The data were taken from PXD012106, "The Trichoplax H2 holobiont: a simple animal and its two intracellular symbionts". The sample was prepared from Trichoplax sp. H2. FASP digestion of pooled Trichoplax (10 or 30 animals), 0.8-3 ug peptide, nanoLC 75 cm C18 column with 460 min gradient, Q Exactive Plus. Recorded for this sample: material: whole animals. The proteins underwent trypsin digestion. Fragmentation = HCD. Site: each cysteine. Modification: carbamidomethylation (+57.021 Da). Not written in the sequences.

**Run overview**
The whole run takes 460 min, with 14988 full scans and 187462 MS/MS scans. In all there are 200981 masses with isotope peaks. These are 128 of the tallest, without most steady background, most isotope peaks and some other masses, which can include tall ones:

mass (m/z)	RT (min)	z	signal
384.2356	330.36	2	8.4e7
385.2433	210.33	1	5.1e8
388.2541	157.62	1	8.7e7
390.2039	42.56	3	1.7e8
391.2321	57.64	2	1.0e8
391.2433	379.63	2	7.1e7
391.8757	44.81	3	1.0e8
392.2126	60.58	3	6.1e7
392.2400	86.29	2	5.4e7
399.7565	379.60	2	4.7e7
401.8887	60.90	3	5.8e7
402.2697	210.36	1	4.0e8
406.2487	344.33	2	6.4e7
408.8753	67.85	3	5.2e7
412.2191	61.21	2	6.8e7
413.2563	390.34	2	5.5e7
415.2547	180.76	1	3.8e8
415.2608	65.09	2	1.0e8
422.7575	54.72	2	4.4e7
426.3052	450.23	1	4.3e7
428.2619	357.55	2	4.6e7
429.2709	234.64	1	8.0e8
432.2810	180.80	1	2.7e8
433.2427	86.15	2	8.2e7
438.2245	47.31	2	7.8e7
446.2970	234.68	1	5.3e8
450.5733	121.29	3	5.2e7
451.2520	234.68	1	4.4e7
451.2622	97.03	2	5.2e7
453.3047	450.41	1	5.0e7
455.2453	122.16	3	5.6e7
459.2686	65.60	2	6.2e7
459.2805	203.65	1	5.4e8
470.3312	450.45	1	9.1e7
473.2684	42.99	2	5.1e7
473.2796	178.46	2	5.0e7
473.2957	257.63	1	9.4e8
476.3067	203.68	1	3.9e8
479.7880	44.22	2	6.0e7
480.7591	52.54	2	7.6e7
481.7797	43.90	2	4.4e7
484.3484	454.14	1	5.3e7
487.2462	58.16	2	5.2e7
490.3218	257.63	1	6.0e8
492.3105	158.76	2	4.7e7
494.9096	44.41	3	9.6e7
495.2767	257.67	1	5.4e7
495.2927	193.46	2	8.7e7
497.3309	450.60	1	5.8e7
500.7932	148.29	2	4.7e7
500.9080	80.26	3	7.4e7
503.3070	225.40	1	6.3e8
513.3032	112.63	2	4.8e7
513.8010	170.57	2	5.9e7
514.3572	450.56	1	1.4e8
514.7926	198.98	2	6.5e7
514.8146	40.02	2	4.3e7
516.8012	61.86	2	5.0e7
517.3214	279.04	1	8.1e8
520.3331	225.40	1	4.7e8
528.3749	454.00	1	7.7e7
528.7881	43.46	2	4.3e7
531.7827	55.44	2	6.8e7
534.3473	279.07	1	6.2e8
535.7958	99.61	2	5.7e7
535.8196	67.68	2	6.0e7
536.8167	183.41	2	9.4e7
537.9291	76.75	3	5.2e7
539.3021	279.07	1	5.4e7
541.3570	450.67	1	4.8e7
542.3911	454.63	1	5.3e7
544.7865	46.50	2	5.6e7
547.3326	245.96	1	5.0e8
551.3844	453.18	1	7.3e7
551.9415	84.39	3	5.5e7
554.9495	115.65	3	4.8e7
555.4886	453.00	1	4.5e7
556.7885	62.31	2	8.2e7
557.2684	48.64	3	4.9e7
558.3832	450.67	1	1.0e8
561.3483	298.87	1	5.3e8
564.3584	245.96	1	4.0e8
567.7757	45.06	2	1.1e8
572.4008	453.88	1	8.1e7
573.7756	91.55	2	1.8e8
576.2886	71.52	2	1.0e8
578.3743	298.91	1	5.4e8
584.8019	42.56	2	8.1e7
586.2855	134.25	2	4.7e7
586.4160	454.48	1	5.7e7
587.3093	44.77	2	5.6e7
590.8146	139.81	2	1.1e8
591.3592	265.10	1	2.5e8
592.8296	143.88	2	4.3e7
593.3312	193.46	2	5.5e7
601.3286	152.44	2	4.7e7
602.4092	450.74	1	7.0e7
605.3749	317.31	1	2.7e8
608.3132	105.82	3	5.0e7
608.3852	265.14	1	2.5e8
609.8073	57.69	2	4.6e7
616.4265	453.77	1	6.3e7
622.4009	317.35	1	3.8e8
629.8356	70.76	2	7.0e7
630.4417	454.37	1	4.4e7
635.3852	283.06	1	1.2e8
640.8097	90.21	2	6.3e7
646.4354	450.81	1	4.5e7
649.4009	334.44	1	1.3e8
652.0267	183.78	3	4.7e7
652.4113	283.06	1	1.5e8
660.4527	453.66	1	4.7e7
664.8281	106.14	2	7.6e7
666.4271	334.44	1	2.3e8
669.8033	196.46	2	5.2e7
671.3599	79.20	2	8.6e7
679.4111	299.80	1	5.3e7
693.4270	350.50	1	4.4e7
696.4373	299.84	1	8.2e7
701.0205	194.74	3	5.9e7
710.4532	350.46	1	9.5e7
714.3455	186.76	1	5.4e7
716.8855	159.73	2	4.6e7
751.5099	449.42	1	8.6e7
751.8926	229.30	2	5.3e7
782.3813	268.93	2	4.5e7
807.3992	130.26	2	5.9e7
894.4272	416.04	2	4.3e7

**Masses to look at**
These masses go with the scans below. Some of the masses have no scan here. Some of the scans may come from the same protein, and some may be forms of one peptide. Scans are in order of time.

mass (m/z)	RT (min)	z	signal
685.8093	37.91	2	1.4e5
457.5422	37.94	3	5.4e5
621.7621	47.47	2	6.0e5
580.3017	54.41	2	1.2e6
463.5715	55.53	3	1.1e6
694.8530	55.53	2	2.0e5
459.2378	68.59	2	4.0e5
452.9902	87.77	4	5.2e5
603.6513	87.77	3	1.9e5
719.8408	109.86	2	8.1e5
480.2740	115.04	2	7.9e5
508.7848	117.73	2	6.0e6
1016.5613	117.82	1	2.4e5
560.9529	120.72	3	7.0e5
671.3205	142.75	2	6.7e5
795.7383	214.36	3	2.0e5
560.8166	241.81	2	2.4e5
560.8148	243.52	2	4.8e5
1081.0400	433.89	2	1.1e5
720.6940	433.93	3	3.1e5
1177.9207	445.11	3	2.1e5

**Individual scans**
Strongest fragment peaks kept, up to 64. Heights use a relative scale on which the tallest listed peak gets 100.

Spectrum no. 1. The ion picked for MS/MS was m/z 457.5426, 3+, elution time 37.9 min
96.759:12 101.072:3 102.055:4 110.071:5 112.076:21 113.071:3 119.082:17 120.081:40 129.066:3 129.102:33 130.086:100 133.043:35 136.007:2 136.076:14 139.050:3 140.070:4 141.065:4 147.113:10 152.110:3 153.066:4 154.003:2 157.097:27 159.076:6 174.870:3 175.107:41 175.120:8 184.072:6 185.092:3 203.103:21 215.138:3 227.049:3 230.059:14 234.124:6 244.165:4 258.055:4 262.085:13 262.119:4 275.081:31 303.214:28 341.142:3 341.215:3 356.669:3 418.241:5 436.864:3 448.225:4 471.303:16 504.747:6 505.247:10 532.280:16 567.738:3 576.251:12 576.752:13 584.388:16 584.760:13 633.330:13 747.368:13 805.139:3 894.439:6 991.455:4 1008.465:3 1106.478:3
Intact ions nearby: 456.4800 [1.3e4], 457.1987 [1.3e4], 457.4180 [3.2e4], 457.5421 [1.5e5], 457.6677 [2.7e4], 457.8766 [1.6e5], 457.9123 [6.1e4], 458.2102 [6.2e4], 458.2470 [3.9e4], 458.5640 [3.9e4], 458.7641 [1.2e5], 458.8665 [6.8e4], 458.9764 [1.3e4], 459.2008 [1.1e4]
Peptide call: TTCNFNTNDRK, high, 99%
From: Fibrinogen C-terminal domain-containing protein (TRIADDRAFT_61683, B3SBN9, Trichoplax adhaerens)
Ions assigned:
F immonium: 120.08
y1-18: 129.10
y1-17: 130.09
C(cam) immonium: 133.04
y1: 147.11
y2(2+): 152.11
a2: 175.11
b2-18: 185.09
b2: 203.10
int. NF-28: 234.12
int. TC: 262.09
int. NF: 262.12
int. CN: 275.08
y2: 303.21
y3: 418.24
y8(2+): 504.75
y4: 532.28
y9-17(2+): 576.25
y9-17(2+)+i: 576.75
y9(2+): 584.76
y5: 633.33
y6: 747.37
y7: 894.44
y8-17: 991.46

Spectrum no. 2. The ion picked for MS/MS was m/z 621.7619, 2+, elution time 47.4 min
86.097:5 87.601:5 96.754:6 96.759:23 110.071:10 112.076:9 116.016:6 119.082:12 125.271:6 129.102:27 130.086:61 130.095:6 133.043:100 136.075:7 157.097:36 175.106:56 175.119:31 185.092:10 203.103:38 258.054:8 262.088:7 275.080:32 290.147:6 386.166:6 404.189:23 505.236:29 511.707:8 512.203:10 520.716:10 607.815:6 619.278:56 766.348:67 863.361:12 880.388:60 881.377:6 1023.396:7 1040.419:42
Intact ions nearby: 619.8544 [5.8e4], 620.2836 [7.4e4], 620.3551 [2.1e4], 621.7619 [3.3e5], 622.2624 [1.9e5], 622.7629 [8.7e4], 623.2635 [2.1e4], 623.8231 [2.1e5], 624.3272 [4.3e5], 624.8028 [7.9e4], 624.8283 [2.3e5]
Relative to scan 1, the neutral mass is about 128.10 Da lighter. Recurring here: that scan's b2. Moved by the same mass: scan 1's y2 to 175.12 (y1 here), y3 to 290.15 (y2 here), y4 to 404.19 (y3 here), y5 to 505.24 (y4 here), y6 to 619.28 (y5 here).
Peptide call: TTCNFNTNDR, high, 99%
From: Fibrinogen C-terminal domain-containing protein (TRIADDRAFT_61683, B3SBN9, Trichoplax adhaerens)
Ions assigned:
C(cam) immonium: 133.04
a2: 175.11
y1: 175.12
b2-18: 185.09
b2: 203.10
int. TC: 262.09
int. CN: 275.08
y2: 290.15
y3: 404.19
y4: 505.24
y8-18(2+): 511.71
y8-17(2+): 512.20
y8(2+): 520.72
y5: 619.28
y6: 766.35
y7-17: 863.36
y7: 880.39
y8-17: 1023.40
y8: 1040.42

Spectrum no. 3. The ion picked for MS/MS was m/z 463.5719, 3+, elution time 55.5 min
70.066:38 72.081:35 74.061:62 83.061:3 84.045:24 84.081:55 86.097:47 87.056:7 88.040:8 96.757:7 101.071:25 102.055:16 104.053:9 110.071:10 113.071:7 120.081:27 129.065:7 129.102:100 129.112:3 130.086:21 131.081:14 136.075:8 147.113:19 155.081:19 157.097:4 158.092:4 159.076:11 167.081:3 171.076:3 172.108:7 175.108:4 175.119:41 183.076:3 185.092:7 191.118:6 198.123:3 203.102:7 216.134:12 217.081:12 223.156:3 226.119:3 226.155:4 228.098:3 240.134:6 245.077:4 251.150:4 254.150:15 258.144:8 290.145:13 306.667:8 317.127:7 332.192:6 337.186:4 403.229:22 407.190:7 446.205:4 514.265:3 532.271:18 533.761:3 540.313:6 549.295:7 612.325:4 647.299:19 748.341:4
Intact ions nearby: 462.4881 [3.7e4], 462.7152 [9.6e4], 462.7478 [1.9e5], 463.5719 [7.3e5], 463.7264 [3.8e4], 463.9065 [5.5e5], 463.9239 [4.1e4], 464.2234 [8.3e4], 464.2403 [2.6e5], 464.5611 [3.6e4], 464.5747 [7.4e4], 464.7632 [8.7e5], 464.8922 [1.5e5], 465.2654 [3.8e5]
Peptide call: ASKPGVTTDEIDR, high, 99%
From: Methionine aminopeptidase (TRIADDRAFT_55901, B3RW65, Trichoplax adhaerens)
Ions assigned:
P immonium: 70.07
V immonium: 72.08
T immonium: 74.06
E-18 immonium: 84.05
K-17 immonium: 84.08
L/I immonium: 86.10
D immonium: 88.04
E immonium: 102.06
R immonium: 129.11
a2: 131.08
y1-17: 158.09
b2: 159.08
y1: 175.12
int. GVT-18: 240.13
int. PGV: 254.15
int. GVT: 258.14
y2: 290.15
y3: 403.23
y4-18: 514.27
y4: 532.27
b6: 540.31
y5: 647.30
y6: 748.34

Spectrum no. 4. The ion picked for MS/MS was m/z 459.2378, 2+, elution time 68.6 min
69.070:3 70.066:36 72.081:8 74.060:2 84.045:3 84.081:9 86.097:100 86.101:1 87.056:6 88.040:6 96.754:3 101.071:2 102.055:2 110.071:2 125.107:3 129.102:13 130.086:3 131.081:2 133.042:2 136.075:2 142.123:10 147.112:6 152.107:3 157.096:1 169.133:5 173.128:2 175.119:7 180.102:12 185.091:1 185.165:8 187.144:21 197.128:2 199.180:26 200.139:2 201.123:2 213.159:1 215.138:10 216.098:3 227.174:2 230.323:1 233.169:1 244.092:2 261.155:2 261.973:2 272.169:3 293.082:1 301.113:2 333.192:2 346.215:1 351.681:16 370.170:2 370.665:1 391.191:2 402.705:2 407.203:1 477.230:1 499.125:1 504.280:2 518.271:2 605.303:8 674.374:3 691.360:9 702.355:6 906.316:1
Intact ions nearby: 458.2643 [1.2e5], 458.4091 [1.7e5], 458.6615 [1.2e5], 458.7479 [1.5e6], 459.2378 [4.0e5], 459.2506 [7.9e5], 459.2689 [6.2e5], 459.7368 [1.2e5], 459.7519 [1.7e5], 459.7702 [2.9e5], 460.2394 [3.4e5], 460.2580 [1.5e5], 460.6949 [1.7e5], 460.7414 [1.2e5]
Peptide call: NEGLISER, fairly high, 95%
From: Glutathione transferase (TRIADDRAFT_64171, B3S556, Trichoplax adhaerens)
Ions assigned:
E-18 immonium: 84.05
L/I immonium: 86.10
a1: 87.06
E immonium: 102.06
y1: 175.12
a2: 216.10
b2: 244.09
b3: 301.11
y3: 391.19
y4: 504.28
y6: 674.37

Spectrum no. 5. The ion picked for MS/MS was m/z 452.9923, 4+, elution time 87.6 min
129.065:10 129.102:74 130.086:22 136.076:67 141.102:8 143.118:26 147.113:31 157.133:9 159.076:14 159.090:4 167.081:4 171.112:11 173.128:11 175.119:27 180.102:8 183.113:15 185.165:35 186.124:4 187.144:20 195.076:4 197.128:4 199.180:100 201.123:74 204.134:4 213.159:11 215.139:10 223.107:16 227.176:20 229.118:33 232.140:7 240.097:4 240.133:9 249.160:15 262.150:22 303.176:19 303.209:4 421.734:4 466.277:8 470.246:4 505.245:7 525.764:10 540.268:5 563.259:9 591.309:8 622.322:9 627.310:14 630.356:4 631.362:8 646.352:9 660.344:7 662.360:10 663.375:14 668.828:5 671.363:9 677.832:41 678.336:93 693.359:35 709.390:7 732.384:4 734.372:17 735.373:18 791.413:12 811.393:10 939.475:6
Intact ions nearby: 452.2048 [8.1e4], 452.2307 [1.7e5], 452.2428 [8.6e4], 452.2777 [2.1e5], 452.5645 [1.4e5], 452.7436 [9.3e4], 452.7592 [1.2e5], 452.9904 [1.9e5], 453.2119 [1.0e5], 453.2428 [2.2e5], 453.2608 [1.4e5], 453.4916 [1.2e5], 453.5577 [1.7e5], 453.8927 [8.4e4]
Peptide call: IDLITGEQKSEEYRK, high, 99%
From: Glutathione transferase (TRIADDRAFT_64171, B3S556, Trichoplax adhaerens)
Ions assigned:
y1-18: 129.10
y1-17: 130.09
Y immonium: 136.08
y1: 147.11
a2: 201.12
b2: 229.12
y2: 303.21
y3: 466.28
y7(2+): 470.25
y8-17(2+): 525.76
y10(2+): 627.31
y11-18(2+): 668.83
y11(2+): 677.83
y12(2+): 734.37
y6: 811.39

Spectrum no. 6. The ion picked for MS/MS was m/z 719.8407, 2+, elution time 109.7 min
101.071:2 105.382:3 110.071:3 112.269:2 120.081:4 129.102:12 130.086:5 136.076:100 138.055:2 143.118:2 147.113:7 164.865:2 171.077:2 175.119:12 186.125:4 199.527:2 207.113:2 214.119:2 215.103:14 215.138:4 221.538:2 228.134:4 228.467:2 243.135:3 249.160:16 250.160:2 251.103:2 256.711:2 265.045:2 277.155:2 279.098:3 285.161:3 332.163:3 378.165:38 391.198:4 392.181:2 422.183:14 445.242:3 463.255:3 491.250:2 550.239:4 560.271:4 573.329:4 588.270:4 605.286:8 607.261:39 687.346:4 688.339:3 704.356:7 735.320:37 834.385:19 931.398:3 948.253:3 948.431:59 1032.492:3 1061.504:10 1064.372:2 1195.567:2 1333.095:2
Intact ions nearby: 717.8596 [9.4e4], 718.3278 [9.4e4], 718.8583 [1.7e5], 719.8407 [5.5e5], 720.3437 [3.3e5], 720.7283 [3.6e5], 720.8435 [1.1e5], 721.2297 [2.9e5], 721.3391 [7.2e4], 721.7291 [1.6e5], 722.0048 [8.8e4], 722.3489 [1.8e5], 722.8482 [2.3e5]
Peptide call: VDYINVQGQSCR, high, 99%
From: Fibrinogen C-terminal domain-containing protein (TRIADDRAFT_61683, B3SBN9, Trichoplax adhaerens)
Ions assigned:
Q immonium: 101.07
Y immonium: 136.08
y1: 175.12
int. NV-28: 186.13
int. NV: 214.12
b2: 215.10
int. IN: 228.13
int. YI-28: 249.16
int. DY-28: 251.10
int. YI: 277.16
int. DY: 279.10
b3: 378.17
int. YIN: 391.20
int. DYI: 392.18
y3: 422.18
a4: 463.26
b4: 491.25
y4: 550.24
b5-17: 588.27
b5: 605.29
y5: 607.26
b6: 704.36
y6: 735.32
y7: 834.39
y8-17: 931.40
y8: 948.43
y9: 1061.50

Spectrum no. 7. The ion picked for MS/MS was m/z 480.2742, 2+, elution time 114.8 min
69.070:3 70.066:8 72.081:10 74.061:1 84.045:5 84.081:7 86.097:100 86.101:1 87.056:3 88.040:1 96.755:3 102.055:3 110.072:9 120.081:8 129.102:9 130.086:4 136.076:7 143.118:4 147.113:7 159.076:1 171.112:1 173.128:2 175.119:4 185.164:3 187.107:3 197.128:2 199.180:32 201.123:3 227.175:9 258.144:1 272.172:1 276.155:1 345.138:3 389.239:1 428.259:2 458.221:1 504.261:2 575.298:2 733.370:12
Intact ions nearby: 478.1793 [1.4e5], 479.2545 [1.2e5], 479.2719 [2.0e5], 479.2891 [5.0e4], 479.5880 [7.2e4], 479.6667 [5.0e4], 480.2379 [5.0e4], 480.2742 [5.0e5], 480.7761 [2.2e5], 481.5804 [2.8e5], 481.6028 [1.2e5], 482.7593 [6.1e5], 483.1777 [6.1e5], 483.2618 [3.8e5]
Peptide call: ILSAADIEK, high, 99%
From: Methionine aminopeptidase (TRIADDRAFT_55901, B3RW65, Trichoplax adhaerens)
Ions assigned:
E-18 immonium: 84.05
K-17 immonium: 84.08
L/I immonium: 86.10
D immonium: 88.04
E immonium: 102.06
y1-18: 129.10
y1-17: 130.09
y1: 147.11
int. SA: 159.08
int. LS-28: 173.13
a2: 199.18
int. LS: 201.12
b2: 227.18
y2-18: 258.14
y2: 276.16
int. SAAD: 345.14
y3: 389.24
y4: 504.26
y5: 575.30
y7: 733.37

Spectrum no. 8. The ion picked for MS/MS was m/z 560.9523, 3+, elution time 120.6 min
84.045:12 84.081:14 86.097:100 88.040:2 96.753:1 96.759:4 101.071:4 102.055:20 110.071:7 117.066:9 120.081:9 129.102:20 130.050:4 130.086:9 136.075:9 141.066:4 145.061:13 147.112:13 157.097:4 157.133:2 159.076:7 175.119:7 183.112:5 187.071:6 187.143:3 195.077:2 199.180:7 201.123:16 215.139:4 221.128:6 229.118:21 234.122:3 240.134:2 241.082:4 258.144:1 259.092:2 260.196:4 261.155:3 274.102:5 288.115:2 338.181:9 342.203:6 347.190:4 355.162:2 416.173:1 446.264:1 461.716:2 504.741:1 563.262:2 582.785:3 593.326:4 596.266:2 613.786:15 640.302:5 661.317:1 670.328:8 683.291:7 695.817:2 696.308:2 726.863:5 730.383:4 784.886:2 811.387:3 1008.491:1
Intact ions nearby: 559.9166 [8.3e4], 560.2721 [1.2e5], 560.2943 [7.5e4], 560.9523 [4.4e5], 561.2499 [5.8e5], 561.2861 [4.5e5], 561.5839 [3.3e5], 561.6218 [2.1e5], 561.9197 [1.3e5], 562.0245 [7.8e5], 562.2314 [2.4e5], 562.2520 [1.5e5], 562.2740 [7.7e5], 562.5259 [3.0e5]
Relative to scan 5, this peptide measures about 128.11 Da lighter. Shared peaks include that scan's b2. Shifted by that mass, divided by the ion's charge: scan 5's y6 to 683.29 (y5 here), y10(2+) to 563.26 (y9(2+) here), y11(2+) to 613.79 (y10(2+) here), y12(2+) to 670.33 (y11(2+) here).
Peptide call: IDLITGEQKSEEYR, high, 99%
From: Glutathione transferase (TRIADDRAFT_64171, B3S556, Trichoplax adhaerens)
Ions assigned:
E-18 immonium: 84.05
K-17 immonium: 84.08
L/I immonium: 86.10
D immonium: 88.04
Q immonium: 101.07
E immonium: 102.06
Y immonium: 136.08
int. TG-18: 141.07
int. TG: 159.08
y1: 175.12
int. GE: 187.07
int. IT-28: 187.14
a2: 201.12
int. IT: 215.14
b2: 229.12
int. EE-18: 241.08
int. EE: 259.09
y2: 338.18
b3: 342.20
int. TGEQ: 416.17
y7-17(2+): 461.72
y9(2+): 563.26
y4: 596.27
y10(2+): 613.79
y11-18(2+): 661.32
y11(2+): 670.33
y5: 683.29
y12(2+): 726.86
y6: 811.39
Probable second peptide in the scan: SGEEDGVDYHFVAEK/3 at m/z 561.25, with b2 145.06, y1 147.11, b3 274.10, y3 347.19, y5 593.33, y6 730.38

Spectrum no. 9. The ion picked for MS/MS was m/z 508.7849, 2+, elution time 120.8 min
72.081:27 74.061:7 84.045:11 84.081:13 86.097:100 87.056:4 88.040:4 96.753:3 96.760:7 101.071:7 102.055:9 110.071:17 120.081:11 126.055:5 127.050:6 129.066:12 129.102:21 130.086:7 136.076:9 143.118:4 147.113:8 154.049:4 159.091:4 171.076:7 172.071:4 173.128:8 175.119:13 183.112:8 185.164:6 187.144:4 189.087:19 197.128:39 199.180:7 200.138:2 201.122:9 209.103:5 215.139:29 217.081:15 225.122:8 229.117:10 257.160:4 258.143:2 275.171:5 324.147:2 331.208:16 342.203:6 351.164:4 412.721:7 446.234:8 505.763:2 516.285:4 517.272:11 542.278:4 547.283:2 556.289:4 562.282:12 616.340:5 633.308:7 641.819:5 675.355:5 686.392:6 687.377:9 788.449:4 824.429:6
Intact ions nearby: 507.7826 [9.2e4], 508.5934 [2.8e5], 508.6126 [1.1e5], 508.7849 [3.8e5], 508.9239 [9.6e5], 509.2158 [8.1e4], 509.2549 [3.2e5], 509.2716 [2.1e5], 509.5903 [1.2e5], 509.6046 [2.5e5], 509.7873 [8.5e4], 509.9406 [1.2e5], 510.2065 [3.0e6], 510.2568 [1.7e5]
Against scan 8, this peptide measures about 664.28 Da lighter. Shared peaks include scan 8's b2 and b3. Moved by the same mass: scan 8's y6 to 147.11 (y1 here).
Peptide call: IDLITGEQK, high, 99%
From: Glutathione transferase (TRIADDRAFT_64171, B3S556, Trichoplax adhaerens)
Ions assigned:
T immonium: 74.06
E-18 immonium: 84.05
K-17 immonium: 84.08
L/I immonium: 86.10
D immonium: 88.04
Q immonium: 101.07
E immonium: 102.06
y1-18: 129.10
y1-17: 130.09
y1: 147.11
a2: 201.12
b2: 229.12
y2-18: 257.16
y2-17: 258.14
y2: 275.17
b3: 342.20
y5: 562.28
y6: 675.36
y7: 788.45

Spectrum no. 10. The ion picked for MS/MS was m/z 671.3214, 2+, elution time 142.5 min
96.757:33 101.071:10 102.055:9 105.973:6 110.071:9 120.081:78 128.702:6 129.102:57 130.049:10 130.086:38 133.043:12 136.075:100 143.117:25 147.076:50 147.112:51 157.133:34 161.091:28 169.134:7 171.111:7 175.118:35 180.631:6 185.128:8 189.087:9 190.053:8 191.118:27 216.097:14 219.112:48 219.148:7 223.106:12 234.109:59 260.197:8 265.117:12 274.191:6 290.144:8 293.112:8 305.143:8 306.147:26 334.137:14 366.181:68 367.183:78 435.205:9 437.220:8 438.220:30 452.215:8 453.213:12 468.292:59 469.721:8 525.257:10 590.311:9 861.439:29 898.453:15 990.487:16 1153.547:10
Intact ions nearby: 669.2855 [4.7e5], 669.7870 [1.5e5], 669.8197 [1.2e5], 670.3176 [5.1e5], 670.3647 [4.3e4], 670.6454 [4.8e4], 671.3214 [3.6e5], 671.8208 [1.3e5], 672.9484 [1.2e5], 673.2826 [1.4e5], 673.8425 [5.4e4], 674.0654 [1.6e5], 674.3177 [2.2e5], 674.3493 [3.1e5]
Peptide call: TSYECLQEAIK, high, 99%
From: Methionine aminopeptidase (TRIADDRAFT_55901, B3RW65, Trichoplax adhaerens)
Ions assigned:
Q immonium: 101.07
E immonium: 102.06
y1-18: 129.10
y1-17: 130.09
C(cam) immonium: 133.04
Y immonium: 136.08
y1: 147.11
a2: 161.09
b2: 189.09
y2: 260.20
b3-18: 334.14
y7: 861.44
y8: 990.49
y9: 1153.55

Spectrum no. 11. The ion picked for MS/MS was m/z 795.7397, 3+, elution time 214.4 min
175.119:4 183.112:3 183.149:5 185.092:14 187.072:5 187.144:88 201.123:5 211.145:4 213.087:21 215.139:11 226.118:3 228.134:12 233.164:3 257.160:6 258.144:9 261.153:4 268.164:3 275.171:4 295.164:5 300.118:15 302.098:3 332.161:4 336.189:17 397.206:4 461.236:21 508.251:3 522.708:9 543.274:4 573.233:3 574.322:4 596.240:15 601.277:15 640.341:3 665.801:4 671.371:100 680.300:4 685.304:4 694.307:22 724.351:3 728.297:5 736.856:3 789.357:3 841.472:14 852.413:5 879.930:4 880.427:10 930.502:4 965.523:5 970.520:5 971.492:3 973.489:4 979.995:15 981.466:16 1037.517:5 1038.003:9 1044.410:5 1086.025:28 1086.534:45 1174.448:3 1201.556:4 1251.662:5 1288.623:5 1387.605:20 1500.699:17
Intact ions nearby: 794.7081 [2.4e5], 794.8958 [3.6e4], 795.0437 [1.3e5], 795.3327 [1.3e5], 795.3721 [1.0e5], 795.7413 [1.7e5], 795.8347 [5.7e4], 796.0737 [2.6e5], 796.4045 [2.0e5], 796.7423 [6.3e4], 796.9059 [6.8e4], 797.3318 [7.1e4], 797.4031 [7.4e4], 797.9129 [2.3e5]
Peptide call: TLPDSIARPDYADEGIPIGEQK, high, 99%
From: Methionine aminopeptidase (TRIADDRAFT_55901, B3RW65, Trichoplax adhaerens)
Ions assigned:
int. SI-18: 183.11
int. LP-28: 183.15
int. PD-28: 185.09
int. AD: 187.07
a2: 187.14
int. SI: 201.12
int. LP: 211.15
int. PD: 213.09
b2: 215.14
y2-18: 257.16
y2-17: 258.14
int. GIP: 268.16
y2: 275.17
int. PDS: 300.12
int. DEG: 302.10
y6(2+): 336.19
int. EGIP: 397.21
y4: 461.24
y10(2+): 543.27
y5: 574.32
int. PDSIAR: 640.34
y6: 671.37
y8: 841.47
y16(2+): 879.93
y9: 970.52
y18-17(2+): 971.49
y18(2+): 980.00
y19(2+): 1037.52
y20(2+): 1086.03
y20(2+)+i: 1086.53

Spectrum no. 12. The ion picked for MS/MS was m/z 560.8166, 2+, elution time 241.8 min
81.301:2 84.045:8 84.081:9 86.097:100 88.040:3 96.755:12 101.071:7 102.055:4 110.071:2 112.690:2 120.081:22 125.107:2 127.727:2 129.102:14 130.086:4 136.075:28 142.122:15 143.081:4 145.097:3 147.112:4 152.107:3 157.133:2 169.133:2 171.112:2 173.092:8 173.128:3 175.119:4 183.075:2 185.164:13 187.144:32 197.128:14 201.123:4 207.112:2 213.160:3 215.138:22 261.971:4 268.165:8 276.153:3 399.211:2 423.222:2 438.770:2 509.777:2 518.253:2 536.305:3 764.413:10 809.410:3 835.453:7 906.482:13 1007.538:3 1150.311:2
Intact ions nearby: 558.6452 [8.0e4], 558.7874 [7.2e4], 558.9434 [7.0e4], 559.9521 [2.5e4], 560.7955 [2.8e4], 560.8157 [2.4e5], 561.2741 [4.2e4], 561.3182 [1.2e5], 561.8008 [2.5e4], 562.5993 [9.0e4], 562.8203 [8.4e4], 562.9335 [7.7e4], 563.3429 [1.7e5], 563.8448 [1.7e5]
Peptide call: LTAALDLFEK, high, 99%
From: Glutathione transferase (TRIADDRAFT_64171, B3S556, Trichoplax adhaerens)
Ions assigned:
E-18 immonium: 84.05
K-17 immonium: 84.08
L/I immonium: 86.10
D immonium: 88.04
E immonium: 102.06
F immonium: 120.08
y1-18: 129.10
y1-17: 130.09
int. AA: 143.08
int. TA-28: 145.10
y1: 147.11
int. TA: 173.09
a2: 187.14
b2-18: 197.13
b2: 215.14
b3-18: 268.17
y2: 276.15
y3: 423.22
y4: 536.31
y6: 764.41
y7: 835.45
y8: 906.48
y9: 1007.54

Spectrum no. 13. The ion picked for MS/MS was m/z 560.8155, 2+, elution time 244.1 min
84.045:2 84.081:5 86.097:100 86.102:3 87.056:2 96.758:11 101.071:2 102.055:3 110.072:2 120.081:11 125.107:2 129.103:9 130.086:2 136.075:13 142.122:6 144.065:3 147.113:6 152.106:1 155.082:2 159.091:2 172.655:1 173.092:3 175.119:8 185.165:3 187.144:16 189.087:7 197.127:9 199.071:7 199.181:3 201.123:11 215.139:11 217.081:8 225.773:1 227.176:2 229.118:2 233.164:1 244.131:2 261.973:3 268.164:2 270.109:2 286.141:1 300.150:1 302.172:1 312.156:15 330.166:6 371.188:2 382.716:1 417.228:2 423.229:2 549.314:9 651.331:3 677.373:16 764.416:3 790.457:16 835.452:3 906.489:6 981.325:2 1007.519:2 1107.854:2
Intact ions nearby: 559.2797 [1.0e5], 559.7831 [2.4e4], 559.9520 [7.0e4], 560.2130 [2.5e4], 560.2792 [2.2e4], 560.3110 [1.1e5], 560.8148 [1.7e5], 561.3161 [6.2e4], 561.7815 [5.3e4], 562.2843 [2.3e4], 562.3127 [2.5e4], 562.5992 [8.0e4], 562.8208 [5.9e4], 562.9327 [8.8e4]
The same precursor as scan 12, but 2 min later. The peaks in common include scan 12's b2, y1, y3, y6, y7 and y8.
Peptide call: LTAALDLFEK, high, 99%
From: Glutathione transferase (TRIADDRAFT_64171, B3S556, Trichoplax adhaerens)
Ions assigned:
E-18 immonium: 84.05
K-17 immonium: 84.08
L/I immonium: 86.10
E immonium: 102.06
F immonium: 120.08
y1-18: 129.10
y1-17: 130.09
y1: 147.11
int. TA-18: 155.08
int. TA: 173.09
a2: 187.14
b2-18: 197.13
int. LD-28: 201.12
b2: 215.14
int. LD: 229.12
int. TAA: 244.13
b3-18: 268.16
y6(2+): 382.72
y3: 423.23
y5: 651.33
y6: 764.42
y7: 835.45
y8: 906.49

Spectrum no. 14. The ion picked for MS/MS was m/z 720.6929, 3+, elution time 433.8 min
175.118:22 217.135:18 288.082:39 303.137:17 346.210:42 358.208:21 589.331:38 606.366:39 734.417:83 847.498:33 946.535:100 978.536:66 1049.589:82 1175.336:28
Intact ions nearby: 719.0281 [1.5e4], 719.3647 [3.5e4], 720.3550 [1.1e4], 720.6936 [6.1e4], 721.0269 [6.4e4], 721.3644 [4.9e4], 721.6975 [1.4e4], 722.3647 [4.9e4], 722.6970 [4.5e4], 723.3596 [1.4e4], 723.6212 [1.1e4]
Peptide call: DGDFFLSESIAMIQFLAQK, fairly high, 90%
From: Glutathione transferase (TRIADDRAFT_64171, B3S556, Trichoplax adhaerens)
Ions assigned:
b3: 288.08
y3: 346.21
y5-17: 589.33
y5: 606.37
y6: 734.42
y7: 847.50
y8: 978.54
y9: 1049.59

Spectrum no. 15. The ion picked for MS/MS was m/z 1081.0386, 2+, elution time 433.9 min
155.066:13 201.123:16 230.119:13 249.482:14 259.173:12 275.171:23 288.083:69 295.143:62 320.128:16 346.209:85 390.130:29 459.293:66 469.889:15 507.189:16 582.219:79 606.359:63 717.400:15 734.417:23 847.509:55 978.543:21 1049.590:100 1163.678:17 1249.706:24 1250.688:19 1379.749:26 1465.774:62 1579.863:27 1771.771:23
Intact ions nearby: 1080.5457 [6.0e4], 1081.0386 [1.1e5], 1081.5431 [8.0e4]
Peptide call: DGDFFLSESIAMIQFLAQK via the M+1 peak, high, 99%
From: Glutathione transferase (TRIADDRAFT_64171, B3S556, Trichoplax adhaerens)
Ions assigned:
int. LS: 201.12
y2: 275.17
b3: 288.08
int. FF: 295.14
y3: 346.21
y4: 459.29
b5: 582.22
y5: 606.36
y6-17: 717.40
y6: 734.42
y7: 847.51
y8: 978.54
y9: 1049.59
y11: 1249.71
y13: 1465.77

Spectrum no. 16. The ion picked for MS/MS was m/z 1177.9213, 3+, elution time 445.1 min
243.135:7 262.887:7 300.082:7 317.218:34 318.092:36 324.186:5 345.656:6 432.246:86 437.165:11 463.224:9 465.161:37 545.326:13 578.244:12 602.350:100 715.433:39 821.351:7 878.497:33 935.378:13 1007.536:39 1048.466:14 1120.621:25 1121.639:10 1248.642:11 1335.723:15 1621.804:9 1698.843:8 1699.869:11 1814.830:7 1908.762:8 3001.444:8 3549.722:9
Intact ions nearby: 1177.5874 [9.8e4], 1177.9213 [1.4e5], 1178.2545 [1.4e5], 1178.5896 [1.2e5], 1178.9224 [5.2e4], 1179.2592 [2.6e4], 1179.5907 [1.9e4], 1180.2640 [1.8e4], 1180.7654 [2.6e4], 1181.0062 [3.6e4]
Peptide call: DSDFIGGNEISIADVVSISEFSQIEYIGIDIGK via the M+1 peak, fairly high, 90%
From: Glutathione transferase (TRIADDRAFT_64171, B3S556, Trichoplax adhaerens)
Ions assigned:
int. EI: 243.14
b3-18: 300.08
y3: 317.22
b3: 318.09
y4: 432.25
a4: 437.17
b4: 465.16
y5: 545.33
b5: 578.24
y6: 602.35
y7: 715.43
y8: 878.50
b9: 935.38
y9: 1007.54
b10: 1048.47
y10: 1120.62
y12: 1335.72
y15: 1698.84

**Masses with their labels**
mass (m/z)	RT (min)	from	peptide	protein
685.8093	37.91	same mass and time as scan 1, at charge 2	TTCNFNTNDRK	Fibrinogen C-terminal domain-containing protein (B3SBN9)
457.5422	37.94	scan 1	TTCNFNTNDRK	Fibrinogen C-terminal domain-containing protein (B3SBN9)
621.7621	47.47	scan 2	TTCNFNTNDR	Fibrinogen C-terminal domain-containing protein (B3SBN9)
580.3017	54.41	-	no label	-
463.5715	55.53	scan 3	ASKPGVTTDEIDR	Methionine aminopeptidase (B3RW65)
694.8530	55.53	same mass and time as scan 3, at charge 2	ASKPGVTTDEIDR	Methionine aminopeptidase (B3RW65)
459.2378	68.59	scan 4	NEGLISER	Glutathione transferase (B3S556)
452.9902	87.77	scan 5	IDLITGEQKSEEYRK	Glutathione transferase (B3S556)
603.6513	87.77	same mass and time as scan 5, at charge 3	IDLITGEQKSEEYRK	Glutathione transferase (B3S556)
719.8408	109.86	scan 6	VDYINVQGQSCR	Fibrinogen C-terminal domain-containing protein (B3SBN9)
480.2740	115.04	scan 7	ILSAADIEK	Methionine aminopeptidase (B3RW65)
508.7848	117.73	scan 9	IDLITGEQK	Glutathione transferase (B3S556)
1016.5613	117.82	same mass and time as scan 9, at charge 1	IDLITGEQK	Glutathione transferase (B3S556)
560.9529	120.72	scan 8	IDLITGEQKSEEYR	Glutathione transferase (B3S556)
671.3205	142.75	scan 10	TSYECLQEAIK	Methionine aminopeptidase (B3RW65)
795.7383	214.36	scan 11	TLPDSIARPDYADEGIPIGEQK	Methionine aminopeptidase (B3RW65)
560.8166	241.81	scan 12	LTAALDLFEK	Glutathione transferase (B3S556)
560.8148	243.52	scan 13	LTAALDLFEK	Glutathione transferase (B3S556)
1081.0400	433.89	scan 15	DGDFFLSESIAMIQFLAQK via the M+1 peak	Glutathione transferase (B3S556)
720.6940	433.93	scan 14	DGDFFLSESIAMIQFLAQK	Glutathione transferase (B3S556)
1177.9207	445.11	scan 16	DSDFIGGNEISIADVVSISEFSQIEYIGIDIGK via the M+1 peak	Glutathione transferase (B3S556)

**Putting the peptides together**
- Scans 1, 2 and 6: 3 peptides of Fibrinogen C-terminal domain-containing protein (TRIADDRAFT_61683, B3SBN9, Trichoplax adhaerens). These scans cover residues 116-126 and 157-168 of its 237 residues.
- Scans 3, 7, 10 and 11: 4 peptides of Methionine aminopeptidase (TRIADDRAFT_55901, B3RW65, Trichoplax adhaerens). These scans cover residues 87-108, 117-125, 143-155 and 238-248 of its 378 residues.
- Scans 4, 5, 8, 9, 12, 13, 14, 15 and 16: 7 peptides of Glutathione transferase (TRIADDRAFT_64171, B3S556, Trichoplax adhaerens). These scans cover residues 34-48, 60-78, 129-136, 140-149 and 154-186 of its 227 residues.